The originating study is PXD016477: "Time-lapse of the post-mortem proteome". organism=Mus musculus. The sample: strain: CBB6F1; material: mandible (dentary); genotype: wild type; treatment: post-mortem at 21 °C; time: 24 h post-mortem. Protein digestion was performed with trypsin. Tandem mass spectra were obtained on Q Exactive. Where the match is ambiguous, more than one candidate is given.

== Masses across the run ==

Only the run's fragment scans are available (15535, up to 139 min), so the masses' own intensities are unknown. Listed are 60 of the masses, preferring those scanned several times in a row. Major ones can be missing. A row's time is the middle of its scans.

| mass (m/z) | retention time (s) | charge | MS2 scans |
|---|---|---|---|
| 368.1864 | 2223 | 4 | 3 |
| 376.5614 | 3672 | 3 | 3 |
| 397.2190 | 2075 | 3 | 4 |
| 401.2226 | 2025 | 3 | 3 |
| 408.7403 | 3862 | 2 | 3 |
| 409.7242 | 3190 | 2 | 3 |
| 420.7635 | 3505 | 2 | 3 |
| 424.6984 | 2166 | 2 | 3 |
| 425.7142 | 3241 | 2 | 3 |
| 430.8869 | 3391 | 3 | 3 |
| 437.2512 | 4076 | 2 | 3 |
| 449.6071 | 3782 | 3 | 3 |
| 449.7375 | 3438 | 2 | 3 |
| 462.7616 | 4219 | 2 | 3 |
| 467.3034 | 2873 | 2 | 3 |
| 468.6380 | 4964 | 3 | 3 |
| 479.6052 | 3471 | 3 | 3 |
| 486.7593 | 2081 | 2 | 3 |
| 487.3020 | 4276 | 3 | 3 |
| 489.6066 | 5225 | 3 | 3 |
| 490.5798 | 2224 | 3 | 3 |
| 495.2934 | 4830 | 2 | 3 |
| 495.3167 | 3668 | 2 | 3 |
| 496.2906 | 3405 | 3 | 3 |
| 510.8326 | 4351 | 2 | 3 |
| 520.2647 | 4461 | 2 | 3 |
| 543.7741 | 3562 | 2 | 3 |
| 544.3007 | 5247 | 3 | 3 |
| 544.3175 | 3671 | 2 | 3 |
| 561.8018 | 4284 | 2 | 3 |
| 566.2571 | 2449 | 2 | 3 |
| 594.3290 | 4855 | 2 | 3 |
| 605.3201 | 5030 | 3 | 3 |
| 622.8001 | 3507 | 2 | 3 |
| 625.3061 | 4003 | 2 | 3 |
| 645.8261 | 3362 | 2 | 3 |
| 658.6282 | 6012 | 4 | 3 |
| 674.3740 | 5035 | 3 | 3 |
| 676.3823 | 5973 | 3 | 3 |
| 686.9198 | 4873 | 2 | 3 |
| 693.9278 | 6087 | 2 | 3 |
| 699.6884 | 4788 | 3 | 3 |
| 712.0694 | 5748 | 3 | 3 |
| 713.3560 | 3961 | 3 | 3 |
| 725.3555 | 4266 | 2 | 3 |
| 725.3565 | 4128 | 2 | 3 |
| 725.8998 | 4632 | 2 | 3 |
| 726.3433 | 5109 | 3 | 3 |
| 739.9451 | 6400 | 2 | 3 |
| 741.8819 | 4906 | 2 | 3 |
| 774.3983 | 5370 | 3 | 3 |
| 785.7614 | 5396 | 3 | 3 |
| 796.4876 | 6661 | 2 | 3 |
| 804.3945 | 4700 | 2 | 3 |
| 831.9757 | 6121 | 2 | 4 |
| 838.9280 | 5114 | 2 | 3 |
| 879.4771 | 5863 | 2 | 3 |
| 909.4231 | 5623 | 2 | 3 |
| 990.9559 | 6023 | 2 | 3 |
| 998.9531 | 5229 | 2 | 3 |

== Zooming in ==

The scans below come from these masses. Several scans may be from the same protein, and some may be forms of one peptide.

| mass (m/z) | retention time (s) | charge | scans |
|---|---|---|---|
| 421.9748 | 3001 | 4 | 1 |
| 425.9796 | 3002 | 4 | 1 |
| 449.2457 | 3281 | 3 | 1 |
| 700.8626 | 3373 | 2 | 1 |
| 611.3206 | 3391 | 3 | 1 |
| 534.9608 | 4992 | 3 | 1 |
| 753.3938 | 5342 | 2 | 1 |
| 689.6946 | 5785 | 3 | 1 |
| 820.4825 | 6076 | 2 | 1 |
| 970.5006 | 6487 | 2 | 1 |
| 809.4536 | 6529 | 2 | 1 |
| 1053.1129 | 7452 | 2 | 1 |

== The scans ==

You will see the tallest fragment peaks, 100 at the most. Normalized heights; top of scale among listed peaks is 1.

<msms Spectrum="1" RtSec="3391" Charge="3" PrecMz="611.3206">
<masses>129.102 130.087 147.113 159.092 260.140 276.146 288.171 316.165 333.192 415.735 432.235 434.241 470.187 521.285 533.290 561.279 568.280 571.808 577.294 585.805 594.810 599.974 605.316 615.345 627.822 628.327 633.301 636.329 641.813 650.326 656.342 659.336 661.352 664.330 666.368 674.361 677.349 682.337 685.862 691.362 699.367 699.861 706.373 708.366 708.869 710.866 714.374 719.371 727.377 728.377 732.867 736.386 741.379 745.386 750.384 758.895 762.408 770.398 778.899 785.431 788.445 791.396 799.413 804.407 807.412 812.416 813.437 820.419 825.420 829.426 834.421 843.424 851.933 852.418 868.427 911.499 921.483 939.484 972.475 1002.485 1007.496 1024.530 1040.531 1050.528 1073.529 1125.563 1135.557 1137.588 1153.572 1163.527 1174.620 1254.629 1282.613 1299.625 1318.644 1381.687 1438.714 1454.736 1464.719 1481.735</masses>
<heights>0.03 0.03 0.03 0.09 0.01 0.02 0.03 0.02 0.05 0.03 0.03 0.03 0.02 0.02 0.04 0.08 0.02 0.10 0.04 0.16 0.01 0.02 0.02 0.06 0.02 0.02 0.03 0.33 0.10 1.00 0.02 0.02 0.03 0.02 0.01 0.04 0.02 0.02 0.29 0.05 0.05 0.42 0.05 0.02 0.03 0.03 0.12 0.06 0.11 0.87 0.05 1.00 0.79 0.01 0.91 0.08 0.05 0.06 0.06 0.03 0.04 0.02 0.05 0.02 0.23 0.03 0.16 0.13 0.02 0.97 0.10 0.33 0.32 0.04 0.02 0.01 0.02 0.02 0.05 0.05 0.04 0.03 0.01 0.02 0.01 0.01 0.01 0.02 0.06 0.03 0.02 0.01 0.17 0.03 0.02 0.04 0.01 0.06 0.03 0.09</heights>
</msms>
Top candidate: FQRELRPNEEVTWK (99%)
Ion assignments: y1+ (147.113) | y2+ (333.192) | y3+ (434.241) | y6+ (791.396) | y8+ (1002.485) | b3+ (432.235) | b4+ (561.279) | b5+ (674.361) | b6++ (415.735) | b8++ (521.285) | b9++ (585.805) | b10++ (650.326) | b11++ (699.861) | b12++ (750.384) | b13++ (843.424) | y1-H2O+ (129.102) | y1-NH3+ (130.087) | y2-NH3+ (316.165) | y10-NH3++ (627.822) | y12-NH3++ (770.398) | b6-NH3+ (813.437) | b8-NH3+ (1024.530) | b9-NH3+ (1153.572) | b9-NH3++ (577.294) | b10-NH3+ (1282.613) | b10-NH3++ (641.813) | b11-NH3+ (1381.687) | b12-H2O+ (1481.735) | b12-H2O++ (741.379) | b13-H2O++ (834.421) | precursor-H2O+++ (605.316) | PNEE internal (470.187) | immonium W (159.092) | y10-NH3++ isotope (628.327)

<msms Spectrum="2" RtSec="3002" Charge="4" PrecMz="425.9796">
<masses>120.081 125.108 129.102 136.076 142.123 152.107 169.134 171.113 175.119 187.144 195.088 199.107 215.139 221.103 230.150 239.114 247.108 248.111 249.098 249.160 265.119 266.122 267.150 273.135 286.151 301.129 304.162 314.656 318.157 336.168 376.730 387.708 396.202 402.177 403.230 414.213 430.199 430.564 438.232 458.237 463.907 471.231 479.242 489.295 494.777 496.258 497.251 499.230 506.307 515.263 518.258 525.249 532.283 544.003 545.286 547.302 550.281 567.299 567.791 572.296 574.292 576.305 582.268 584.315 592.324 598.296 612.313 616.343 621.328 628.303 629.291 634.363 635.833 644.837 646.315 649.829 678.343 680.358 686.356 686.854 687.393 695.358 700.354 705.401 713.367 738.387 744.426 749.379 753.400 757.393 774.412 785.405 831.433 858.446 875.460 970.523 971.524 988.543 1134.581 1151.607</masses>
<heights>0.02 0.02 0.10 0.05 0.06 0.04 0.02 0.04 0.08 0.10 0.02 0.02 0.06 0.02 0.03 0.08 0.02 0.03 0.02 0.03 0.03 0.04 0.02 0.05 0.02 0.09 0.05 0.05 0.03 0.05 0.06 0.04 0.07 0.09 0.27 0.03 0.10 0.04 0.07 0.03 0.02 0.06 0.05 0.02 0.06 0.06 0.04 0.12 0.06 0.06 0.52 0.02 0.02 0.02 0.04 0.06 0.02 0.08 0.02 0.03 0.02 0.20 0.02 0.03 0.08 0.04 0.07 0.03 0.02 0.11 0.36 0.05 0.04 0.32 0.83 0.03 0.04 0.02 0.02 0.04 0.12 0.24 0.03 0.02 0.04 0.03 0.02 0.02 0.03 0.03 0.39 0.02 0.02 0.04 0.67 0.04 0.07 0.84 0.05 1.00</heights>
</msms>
Top candidate: LTPTHYLTKQDVER (99%)
Ion assignments: y1+ (175.119) | y2+ (304.162) | y3+ (403.230) | y4+ (518.258) | y5+ (646.315) | y6+ (774.412) | y6++ (387.708) | y7+ (875.460) | y7++ (438.232) | y8+ (988.543) | y8++ (494.777) | y9+ (1151.607) | y9++ (576.305) | y10++ (644.837) | y11++ (695.358) | y11+++ (463.907) | y12+++ (496.258) | b2+ (215.139) | b6+ (713.367) | b10++ (592.324) | y2-H2O+ (286.151) | y5-H2O+ (628.303) | y5-NH3+ (629.291) | y5-H2O++ (314.656) | y8-NH3+ (971.524) | y9-NH3+ (1134.581) | y9-H2O++ (567.299) | y9-NH3++ (567.791) | y10-H2O++ (635.833) | y11-H2O++ (686.356) | y13-H2O++ (785.405) | b5-H2O+ (532.283) | a2+ (187.144) | TP-CO internal (171.113) | TP internal (199.107) | TH-H2O internal (221.103) | TK internal (230.150) | TH internal (239.114) | HY-CO internal (273.135) | HY internal (301.129) | PTH-H2O internal (318.157) | PTH internal (336.168) | THY internal (402.177) | HYL internal (414.213) | PTHY internal (499.230) | THYL internal (515.263) | PTHYL internal (612.313) | immonium Y (136.076)

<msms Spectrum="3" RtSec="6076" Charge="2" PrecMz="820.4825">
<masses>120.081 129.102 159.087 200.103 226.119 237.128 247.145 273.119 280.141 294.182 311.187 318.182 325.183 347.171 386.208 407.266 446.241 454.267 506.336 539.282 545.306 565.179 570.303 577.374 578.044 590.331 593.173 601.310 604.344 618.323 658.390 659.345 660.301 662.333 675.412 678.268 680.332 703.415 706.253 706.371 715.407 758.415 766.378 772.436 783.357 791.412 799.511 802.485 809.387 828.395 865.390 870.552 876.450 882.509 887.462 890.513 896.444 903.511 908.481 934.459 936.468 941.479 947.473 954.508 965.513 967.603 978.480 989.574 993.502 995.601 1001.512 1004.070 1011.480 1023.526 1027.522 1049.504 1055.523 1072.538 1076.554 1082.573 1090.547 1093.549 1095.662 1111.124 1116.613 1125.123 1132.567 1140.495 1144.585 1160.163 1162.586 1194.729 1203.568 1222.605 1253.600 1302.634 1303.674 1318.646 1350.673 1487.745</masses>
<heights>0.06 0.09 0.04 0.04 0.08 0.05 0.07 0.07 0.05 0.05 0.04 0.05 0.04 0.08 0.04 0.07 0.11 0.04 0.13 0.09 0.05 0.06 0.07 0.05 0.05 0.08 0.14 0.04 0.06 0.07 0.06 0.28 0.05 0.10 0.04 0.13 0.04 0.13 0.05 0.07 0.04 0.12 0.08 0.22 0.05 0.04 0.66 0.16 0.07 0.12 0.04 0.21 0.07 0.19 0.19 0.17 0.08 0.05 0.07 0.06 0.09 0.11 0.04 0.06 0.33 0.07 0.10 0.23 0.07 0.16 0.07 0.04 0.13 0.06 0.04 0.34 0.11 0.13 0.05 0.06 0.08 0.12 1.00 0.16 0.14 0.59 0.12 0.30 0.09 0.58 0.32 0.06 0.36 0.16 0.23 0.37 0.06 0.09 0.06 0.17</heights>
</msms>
Top candidate: VFAQVPQAPPVLVFK (99%)
Ion assignments: y2+ (294.182) | y4+ (506.336) | y7+ (799.511) | y8+ (870.552) | y10+ (1095.662) | y11+ (1194.729) | b2+ (247.145) | b3+ (318.182) | b4+ (446.241) | b5+ (545.306) | y1-H2O+ (129.102) | immonium F (120.081)

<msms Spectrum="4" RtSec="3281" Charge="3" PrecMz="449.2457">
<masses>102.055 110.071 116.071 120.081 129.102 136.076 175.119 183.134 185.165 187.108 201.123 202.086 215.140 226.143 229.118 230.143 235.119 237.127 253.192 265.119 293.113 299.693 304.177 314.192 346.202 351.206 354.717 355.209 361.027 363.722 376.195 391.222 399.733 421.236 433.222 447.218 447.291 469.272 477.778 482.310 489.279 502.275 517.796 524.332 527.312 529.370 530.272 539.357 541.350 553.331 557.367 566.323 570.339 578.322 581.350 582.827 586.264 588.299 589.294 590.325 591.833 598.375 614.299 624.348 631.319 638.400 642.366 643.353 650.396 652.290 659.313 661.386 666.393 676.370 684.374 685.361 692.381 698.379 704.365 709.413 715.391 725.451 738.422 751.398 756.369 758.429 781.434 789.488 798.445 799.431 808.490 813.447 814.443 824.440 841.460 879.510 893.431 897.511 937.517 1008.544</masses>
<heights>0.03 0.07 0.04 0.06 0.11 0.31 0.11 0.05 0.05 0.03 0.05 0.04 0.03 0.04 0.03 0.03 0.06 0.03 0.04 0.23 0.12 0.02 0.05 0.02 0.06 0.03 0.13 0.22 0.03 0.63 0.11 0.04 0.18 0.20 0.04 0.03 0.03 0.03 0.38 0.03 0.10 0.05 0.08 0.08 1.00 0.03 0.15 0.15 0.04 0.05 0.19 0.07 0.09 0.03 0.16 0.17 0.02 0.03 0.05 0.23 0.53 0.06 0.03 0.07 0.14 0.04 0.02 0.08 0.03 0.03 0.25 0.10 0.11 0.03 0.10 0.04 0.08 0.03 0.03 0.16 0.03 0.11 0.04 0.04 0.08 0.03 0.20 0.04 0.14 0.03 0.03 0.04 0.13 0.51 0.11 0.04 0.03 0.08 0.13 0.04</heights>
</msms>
Top candidate: YEVIDQGPIRR (99%)
Ion assignments: y1+ (175.119) | y5+ (598.375) | y5++ (299.693) | y6++ (363.722) | y7+ (841.460) | y7++ (421.236) | y8++ (477.778) | y9++ (527.312) | y10++ (591.833) | b2+ (293.113) | y2-NH3+ (314.192) | y4-NH3+ (524.332) | y5-NH3+ (581.350) | y6-NH3+ (709.413) | y6-NH3++ (355.209) | y7-NH3+ (824.440) | y8-NH3+ (937.517) | y10-H2O++ (582.827) | a2+ (265.119) | EV-CO internal (201.123) | EV internal (229.118) | immonium E (102.055) | immonium Y (136.076)

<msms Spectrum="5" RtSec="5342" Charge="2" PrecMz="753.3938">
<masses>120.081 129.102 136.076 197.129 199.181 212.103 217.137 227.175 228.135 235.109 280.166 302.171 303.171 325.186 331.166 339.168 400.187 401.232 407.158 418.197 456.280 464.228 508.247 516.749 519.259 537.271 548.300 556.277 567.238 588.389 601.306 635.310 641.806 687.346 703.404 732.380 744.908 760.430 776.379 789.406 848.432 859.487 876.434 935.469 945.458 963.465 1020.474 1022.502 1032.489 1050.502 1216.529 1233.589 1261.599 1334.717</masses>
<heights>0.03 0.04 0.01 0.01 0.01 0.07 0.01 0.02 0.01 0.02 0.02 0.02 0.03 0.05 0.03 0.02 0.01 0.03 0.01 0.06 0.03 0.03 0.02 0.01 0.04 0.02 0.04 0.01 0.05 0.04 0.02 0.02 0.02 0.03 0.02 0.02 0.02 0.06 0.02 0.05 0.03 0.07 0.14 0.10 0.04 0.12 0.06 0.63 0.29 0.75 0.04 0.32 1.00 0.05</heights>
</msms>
Top candidate: MLRFPSGSSSPNIL (99%)
Ion assignments: y4+ (456.280) | b3+ (401.232) | b4+ (548.300) | b6+ (732.380) | b7+ (789.406) | b8+ (876.434) | b9+ (963.465) | b10+ (1050.502) | b12+ (1261.599) | y2-H2O+ (227.175) | b9-H2O+ (945.458) | b10-H2O+ (1032.489) | b10-H2O++ (516.749) | a2+ (217.137) | a9+ (935.469) | a10+ (1022.502) | PN internal (212.103) | NI internal (228.135) | PNI internal (325.186) | immonium F (120.081)

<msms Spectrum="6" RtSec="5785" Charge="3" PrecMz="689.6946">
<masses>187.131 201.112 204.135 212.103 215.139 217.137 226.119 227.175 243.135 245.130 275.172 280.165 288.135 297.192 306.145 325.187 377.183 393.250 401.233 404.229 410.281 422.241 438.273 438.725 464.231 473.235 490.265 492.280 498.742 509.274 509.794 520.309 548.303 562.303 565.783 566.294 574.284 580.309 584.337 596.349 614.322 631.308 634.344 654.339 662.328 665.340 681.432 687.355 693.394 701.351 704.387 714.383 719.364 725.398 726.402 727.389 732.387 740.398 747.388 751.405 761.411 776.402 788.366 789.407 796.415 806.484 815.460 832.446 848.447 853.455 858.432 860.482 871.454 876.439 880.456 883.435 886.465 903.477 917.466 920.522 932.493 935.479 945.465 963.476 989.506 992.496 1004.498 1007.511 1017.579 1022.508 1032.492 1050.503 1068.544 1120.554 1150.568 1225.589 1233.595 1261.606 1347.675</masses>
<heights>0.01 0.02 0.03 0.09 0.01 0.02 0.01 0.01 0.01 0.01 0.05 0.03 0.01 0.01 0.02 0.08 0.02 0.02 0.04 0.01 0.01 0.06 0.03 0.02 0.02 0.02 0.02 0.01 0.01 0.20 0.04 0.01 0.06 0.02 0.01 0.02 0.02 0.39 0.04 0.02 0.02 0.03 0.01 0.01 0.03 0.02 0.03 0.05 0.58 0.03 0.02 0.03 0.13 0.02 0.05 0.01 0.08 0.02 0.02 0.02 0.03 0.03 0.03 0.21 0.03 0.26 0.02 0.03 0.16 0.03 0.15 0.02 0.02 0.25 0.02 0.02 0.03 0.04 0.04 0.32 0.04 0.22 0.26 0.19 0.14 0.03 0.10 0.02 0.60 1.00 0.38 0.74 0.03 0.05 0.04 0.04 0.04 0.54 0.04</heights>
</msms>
Relative to scan 5, this peptide measures about 561.29 Da heavier. Shared peaks include that scan's b3+, b4+, b6+, b7+, b8+, b9+, b10+ and b12+. Moved by the same mass: that scan's y4+ to 1017.579 (y10+ here).
Top candidate: MLRFPSGSSSPNILASFAGK (99%)
Ion assignments: y2+ (204.135) | y3+ (275.172) | y4+ (422.241) | y5+ (509.274) | y6+ (580.309) | y7+ (693.394) | y8+ (806.484) | y9+ (920.522) | y10+ (1017.579) | b2+ (245.130) | b3+ (401.233) | b4+ (548.303) | b6+ (732.387) | b7+ (789.407) | b8+ (876.439) | b8++ (438.725) | b9+ (963.476) | b10+ (1050.503) | b11++ (574.284) | b12+ (1261.606) | b12++ (631.308) | y4-H2O+ (404.229) | y6-H2O+ (562.303) | b6-H2O+ (714.383) | b8-H2O+ (858.432) | b9-H2O+ (945.465) | b9-H2O++ (473.235) | b10-H2O+ (1032.492) | a2+ (217.137) | a4+ (520.309) | a7+ (761.411) | a8+ (848.447) | a9+ (935.479) | a10+ (1022.508) | PN internal (212.103) | IL internal (227.175) | ASF-H2O internal (288.135) | ASF internal (306.145) | PNI internal (325.187) | ASFA internal (377.183) | PNIL internal (438.273)

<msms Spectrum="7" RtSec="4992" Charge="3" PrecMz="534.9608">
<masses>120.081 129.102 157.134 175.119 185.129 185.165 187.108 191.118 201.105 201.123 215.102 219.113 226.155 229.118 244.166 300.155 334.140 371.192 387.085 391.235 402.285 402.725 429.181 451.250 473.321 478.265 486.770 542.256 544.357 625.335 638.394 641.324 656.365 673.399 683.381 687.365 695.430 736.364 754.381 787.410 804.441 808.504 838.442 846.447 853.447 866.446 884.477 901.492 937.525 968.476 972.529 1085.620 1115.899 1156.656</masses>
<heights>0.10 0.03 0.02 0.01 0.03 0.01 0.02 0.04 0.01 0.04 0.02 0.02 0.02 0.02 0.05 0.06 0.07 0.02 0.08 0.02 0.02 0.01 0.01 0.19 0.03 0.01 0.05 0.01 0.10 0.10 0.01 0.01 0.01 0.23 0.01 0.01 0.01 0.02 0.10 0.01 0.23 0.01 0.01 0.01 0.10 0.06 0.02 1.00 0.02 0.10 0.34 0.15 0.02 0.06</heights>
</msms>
Top candidate: FADIALAPMEAAKVR (99%)
Ion assignments: y1+ (175.119) | y3+ (402.285) | y4+ (473.321) | y5+ (544.357) | y6+ (673.399) | y7+ (804.441) | y7++ (402.725) | y8+ (901.492) | y8++ (451.250) | y9+ (972.529) | y9++ (486.770) | y10+ (1085.620) | y11+ (1156.656) | b2+ (219.113) | b3+ (334.140) | y7-NH3+ (787.410) | y8-NH3+ (884.477) | b2-H2O+ (201.105) | a2+ (191.118) | IA-CO internal (157.134) | IA internal (185.129) | DI-CO internal (201.123) | DI internal (229.118) | ADI internal (300.155) | ADIA internal (371.192) | APME internal (429.181) | immonium F (120.081)

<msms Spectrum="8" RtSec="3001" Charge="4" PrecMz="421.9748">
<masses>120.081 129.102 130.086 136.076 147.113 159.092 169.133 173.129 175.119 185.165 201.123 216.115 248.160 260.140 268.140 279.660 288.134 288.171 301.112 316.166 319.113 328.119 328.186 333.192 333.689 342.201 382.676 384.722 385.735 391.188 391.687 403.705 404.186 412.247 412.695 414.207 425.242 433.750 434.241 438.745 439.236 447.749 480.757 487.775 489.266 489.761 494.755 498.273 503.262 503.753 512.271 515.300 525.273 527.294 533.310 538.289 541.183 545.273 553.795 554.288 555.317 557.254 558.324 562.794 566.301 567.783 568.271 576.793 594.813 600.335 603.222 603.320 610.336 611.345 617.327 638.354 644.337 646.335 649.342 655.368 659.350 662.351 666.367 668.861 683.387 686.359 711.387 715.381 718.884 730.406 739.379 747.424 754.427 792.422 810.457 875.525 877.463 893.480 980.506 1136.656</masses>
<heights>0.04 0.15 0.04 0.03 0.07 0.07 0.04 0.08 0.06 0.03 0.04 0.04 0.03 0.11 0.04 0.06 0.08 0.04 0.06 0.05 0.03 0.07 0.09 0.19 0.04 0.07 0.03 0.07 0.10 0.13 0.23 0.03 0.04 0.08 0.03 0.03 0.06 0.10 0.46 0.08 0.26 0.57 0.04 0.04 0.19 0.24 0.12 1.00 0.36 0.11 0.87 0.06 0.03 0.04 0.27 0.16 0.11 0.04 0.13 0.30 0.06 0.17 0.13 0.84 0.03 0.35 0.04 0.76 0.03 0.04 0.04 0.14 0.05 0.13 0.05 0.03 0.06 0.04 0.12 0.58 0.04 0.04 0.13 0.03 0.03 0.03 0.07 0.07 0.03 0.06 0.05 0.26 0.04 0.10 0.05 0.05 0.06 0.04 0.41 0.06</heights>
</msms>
Relative to scan 1, this peptide measures about 147.07 Da lighter. Shared peaks include that scan's y1+, y2+ and y3+. Moved by the same mass, divided by the ion's charge: that scan's b4+ to 414.207 (b3+ here), b5+ to 527.294 (b4+ here), b6++ to 342.201 (b5++ here), b8++ to 447.749 (b7++ here), b9++ to 512.271 (b8++ here).
Top candidate: QRELRPNEEVTWK (99%)
Ion assignments: y1+ (147.113) | y2+ (333.192) | y3+ (434.241) | y4+ (533.310) | y5+ (662.351) | b3+ (414.207) | b4+ (527.294) | b5++ (342.201) | b7++ (447.749) | b8++ (512.271) | b9++ (576.793) | y1-H2O+ (129.102) | y1-NH3+ (130.086) | y2-NH3+ (316.166) | y4-H2O+ (515.300) | y5-H2O+ (644.337) | b2-NH3+ (268.140) | b5-NH3+ (666.367) | b5-NH3++ (333.689) | b7-NH3+ (877.463) | b7-H2O++ (438.745) | b7-NH3++ (439.236) | b8-H2O++ (503.262) | b8-NH3++ (503.753) | b9-H2O++ (567.783) | b10-H2O++ (617.327) | immonium W (159.092)

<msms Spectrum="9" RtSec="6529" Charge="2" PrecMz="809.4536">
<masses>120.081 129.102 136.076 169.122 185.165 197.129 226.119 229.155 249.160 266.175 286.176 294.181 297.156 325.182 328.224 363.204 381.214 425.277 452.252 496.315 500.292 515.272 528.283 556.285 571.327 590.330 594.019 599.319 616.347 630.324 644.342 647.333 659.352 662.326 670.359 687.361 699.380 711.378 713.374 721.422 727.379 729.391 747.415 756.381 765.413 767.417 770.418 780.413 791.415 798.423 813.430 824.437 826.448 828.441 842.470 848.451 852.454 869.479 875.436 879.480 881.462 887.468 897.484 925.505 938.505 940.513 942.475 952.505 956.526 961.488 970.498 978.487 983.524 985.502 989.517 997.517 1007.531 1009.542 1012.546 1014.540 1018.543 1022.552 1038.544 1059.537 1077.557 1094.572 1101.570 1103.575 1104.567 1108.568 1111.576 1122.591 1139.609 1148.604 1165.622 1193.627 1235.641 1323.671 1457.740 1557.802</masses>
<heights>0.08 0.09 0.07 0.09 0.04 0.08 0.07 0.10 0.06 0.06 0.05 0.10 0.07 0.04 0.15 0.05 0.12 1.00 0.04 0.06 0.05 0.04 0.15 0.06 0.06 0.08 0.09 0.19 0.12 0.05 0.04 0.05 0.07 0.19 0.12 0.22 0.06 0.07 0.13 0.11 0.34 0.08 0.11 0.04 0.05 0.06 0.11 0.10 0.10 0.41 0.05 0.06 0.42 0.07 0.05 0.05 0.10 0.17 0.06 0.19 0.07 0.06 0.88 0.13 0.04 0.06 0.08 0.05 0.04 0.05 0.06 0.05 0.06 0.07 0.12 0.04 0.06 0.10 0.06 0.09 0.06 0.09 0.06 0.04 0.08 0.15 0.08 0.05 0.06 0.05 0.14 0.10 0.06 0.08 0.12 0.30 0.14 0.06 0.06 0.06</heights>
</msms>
Top candidate: APPSVFAQVPQAPPVL (99%)
Ion assignments: y3+ (328.224) | y4+ (425.277) | y5+ (496.315) | y7+ (721.422) | b5+ (452.252) | b6+ (599.319) | b7+ (670.359) | b8+ (798.423) | b9+ (897.484) | b11+ (1122.591) | b12+ (1193.627) | b8-H2O+ (780.413) | b9-H2O+ (879.480) | a6+ (571.327) | a8+ (770.418) | PPV internal (294.181) | PQA internal (297.156) | PPSV internal (381.214) | PPSVF internal (528.283) | PQAPPV internal (590.330) | PSVFAQ internal (630.324) | immonium F (120.081)

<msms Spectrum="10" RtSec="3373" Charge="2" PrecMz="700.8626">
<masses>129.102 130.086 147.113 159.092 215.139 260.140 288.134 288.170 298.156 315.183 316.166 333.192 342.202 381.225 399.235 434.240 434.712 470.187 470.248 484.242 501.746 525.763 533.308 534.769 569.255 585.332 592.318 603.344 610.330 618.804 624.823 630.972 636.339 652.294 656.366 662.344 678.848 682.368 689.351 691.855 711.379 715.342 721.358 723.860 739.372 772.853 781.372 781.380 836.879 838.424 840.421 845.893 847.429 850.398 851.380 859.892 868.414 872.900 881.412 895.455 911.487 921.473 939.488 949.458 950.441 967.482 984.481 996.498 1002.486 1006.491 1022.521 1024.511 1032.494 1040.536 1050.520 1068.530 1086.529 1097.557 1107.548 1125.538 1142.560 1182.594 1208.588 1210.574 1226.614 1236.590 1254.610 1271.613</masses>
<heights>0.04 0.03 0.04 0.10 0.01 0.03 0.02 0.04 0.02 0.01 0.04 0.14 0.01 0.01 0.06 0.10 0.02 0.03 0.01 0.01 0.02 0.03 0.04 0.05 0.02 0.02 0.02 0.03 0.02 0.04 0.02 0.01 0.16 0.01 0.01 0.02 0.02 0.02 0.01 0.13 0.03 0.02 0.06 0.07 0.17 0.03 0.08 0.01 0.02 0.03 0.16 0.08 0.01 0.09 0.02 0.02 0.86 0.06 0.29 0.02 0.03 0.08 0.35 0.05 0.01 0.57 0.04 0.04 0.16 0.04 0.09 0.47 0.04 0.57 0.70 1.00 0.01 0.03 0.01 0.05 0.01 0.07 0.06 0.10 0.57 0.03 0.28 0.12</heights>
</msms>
Compared with scan 8, the neutral mass is about 284.16 Da lighter. The peaks in common include that scan's y1+, y2+, y3+, y4+ and y5+. Moved by the same mass, divided by the ion's charge: that scan's b9++ to 434.712 (b7++ here).
Top candidate: ELRPNEEVTWK (99%)
Ion assignments: y1+ (147.113) | y2+ (333.192) | y3+ (434.240) | y4+ (533.308) | y5+ (662.344) | y8+ (1002.486) | y8++ (501.746) | y10++ (636.339) | b3+ (399.235) | b5+ (610.330) | b6+ (739.372) | b7+ (868.414) | b7++ (434.712) | b8+ (967.482) | b8++ (484.242) | b9+ (1068.530) | b9++ (534.769) | b10+ (1254.610) | y1-H2O+ (129.102) | y1-NH3+ (130.086) | y2-H2O+ (315.183) | y2-NH3+ (316.166) | y8-H2O+ (984.481) | b3-H2O+ (381.225) | b5-H2O+ (592.318) | b6-H2O+ (721.358) | b7-H2O+ (850.398) | b9-H2O+ (1050.520) | b9-H2O++ (525.763) | b10-H2O+ (1236.590) | b10-H2O++ (618.804) | a2+ (215.139) | a6+ (711.379) | a7+ (840.421) | a8+ (939.488) | a9+ (1040.536) | a10+ (1226.614) | precursor-H2O++ (691.855) | TW-CO internal (260.140) | TW internal (288.134) | PNEE internal (470.187) | PNEEV internal (569.255) | immonium W (159.092)

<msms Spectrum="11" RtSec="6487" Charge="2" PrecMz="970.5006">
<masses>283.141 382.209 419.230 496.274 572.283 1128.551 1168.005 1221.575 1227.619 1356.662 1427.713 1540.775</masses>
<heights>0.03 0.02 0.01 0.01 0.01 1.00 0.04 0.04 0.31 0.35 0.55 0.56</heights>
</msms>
Top candidate: AQTVLAEVPTQMVSYFR (90%)
Ion assignments: y4+ (572.283) | y9+ (1128.551) | y10+ (1227.619) | y11+ (1356.662) | y13+ (1540.775) | b3-H2O+ (283.141) | b4-H2O+ (382.209) | b5-NH3+ (496.274)

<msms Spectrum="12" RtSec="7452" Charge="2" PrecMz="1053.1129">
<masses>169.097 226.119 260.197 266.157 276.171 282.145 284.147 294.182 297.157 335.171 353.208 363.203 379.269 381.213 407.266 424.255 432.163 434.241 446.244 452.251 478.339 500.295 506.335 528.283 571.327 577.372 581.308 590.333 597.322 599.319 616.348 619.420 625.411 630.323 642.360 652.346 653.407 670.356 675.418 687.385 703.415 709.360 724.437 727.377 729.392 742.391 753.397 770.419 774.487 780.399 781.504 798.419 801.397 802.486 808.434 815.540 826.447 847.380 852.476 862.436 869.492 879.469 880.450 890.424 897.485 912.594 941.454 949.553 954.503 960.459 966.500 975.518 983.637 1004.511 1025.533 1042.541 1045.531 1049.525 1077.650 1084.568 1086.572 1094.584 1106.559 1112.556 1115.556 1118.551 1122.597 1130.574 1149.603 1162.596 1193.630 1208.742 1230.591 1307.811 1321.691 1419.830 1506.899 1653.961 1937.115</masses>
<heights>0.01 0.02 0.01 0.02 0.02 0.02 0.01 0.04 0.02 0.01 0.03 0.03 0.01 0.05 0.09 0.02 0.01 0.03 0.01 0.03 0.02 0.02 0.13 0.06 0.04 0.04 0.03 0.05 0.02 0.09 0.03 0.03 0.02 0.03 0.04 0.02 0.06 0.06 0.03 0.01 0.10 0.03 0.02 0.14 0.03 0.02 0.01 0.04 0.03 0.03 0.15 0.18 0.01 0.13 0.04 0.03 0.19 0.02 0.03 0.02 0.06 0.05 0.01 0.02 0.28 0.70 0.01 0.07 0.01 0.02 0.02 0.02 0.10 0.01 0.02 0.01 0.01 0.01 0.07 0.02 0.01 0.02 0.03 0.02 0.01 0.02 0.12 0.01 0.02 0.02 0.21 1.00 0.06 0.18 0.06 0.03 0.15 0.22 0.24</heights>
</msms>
Against scan 9, the neutral mass is about 487.32 Da heavier. The peaks in common include scan 9's b5+, b6+, b7+, b8+, b9+, b11+ and b12+. Shifted by that mass: scan 9's y3+ to 815.540 (y7+ here), y4+ to 912.594 (y8+ here), y5+ to 983.637 (y9+ here), y7+ to 1208.742 (y11+ here).
Top candidate: APPSVFAQVPQAPPVLVFKL (99%)
Ion assignments: y2+ (260.197) | y3+ (407.266) | y4+ (506.335) | y5+ (619.420) | y7+ (815.540) | y8+ (912.594) | y9+ (983.637) | y11+ (1208.742) | y12+ (1307.811) | y14+ (1506.899) | y18+ (1937.115) | b2+ (169.097) | b5+ (452.251) | b6+ (599.319) | b7+ (670.356) | b8+ (798.419) | b9+ (897.485) | b11+ (1122.597) | b12+ (1193.630) | b4-H2O+ (335.171) | b5-H2O+ (434.241) | b6-H2O+ (581.308) | b7-H2O+ (652.346) | b8-H2O+ (780.399) | b9-H2O+ (879.469) | b9-NH3+ (880.450) | a5+ (424.255) | a6+ (571.327) | a7+ (642.360) | a8+ (770.419) | a9+ (869.492) | PQ internal (226.119) | FK internal (276.171) | PPS internal (282.145) | PPV internal (294.182) | PQA internal (297.157) | PPSV internal (381.213) | VFAQ internal (446.244) | PPSVF internal (528.283) | PQAPPV internal (590.333) | PSVFAQ internal (630.323) | PPVLVF internal (653.407)

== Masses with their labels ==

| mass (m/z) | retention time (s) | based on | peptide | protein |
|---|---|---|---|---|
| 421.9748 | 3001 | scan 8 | QRELRPNEEVTWK | Ndufb1 |
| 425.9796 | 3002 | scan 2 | LTPTHYLTKQDVER | Rpn2 |
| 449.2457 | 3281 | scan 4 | YEVIDQGPIRR | Ccdc80 |
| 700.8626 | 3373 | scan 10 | ELRPNEEVTWK | Ndufb1 |
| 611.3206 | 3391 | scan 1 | FQRELRPNEEVTWK | Ndufb1 |
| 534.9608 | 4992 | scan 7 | FADIALAPMEAAKVR | Slc25a3 |
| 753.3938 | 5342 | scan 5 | MLRFPSGSSSPNIL | Ccdc80 |
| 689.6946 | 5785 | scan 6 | MLRFPSGSSSPNILASFAGK | Ccdc80 |
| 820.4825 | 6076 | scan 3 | VFAQVPQAPPVLVFK | Got1 |
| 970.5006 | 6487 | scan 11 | AQTVLAEVPTQMVSYFR | Cpne1 |
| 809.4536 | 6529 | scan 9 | APPSVFAQVPQAPPVL | Got1 |
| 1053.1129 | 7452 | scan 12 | APPSVFAQVPQAPPVLVFKL | Got1 |

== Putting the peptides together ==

- Scans 1, 8 and 10: 3 peptides of NADH dehydrogenase [ubiquinone] 1 beta subcomplex subunit 1 (Ndufb1, P0DN34). These scans cover residues 44-57 of its 57 residues.
- Scans 3, 9 and 12: 3 peptides of Aspartate aminotransferase, cytoplasmic (Got1, P05201). These scans cover residues 2-21 of its 413 residues.
- Scans 4, 5 and 6: 3 peptides of Coiled-coil domain-containing protein 80 (Ccdc80, Q8R2G6). These scans cover residues 129-148 and 258-268 of its 949 residues.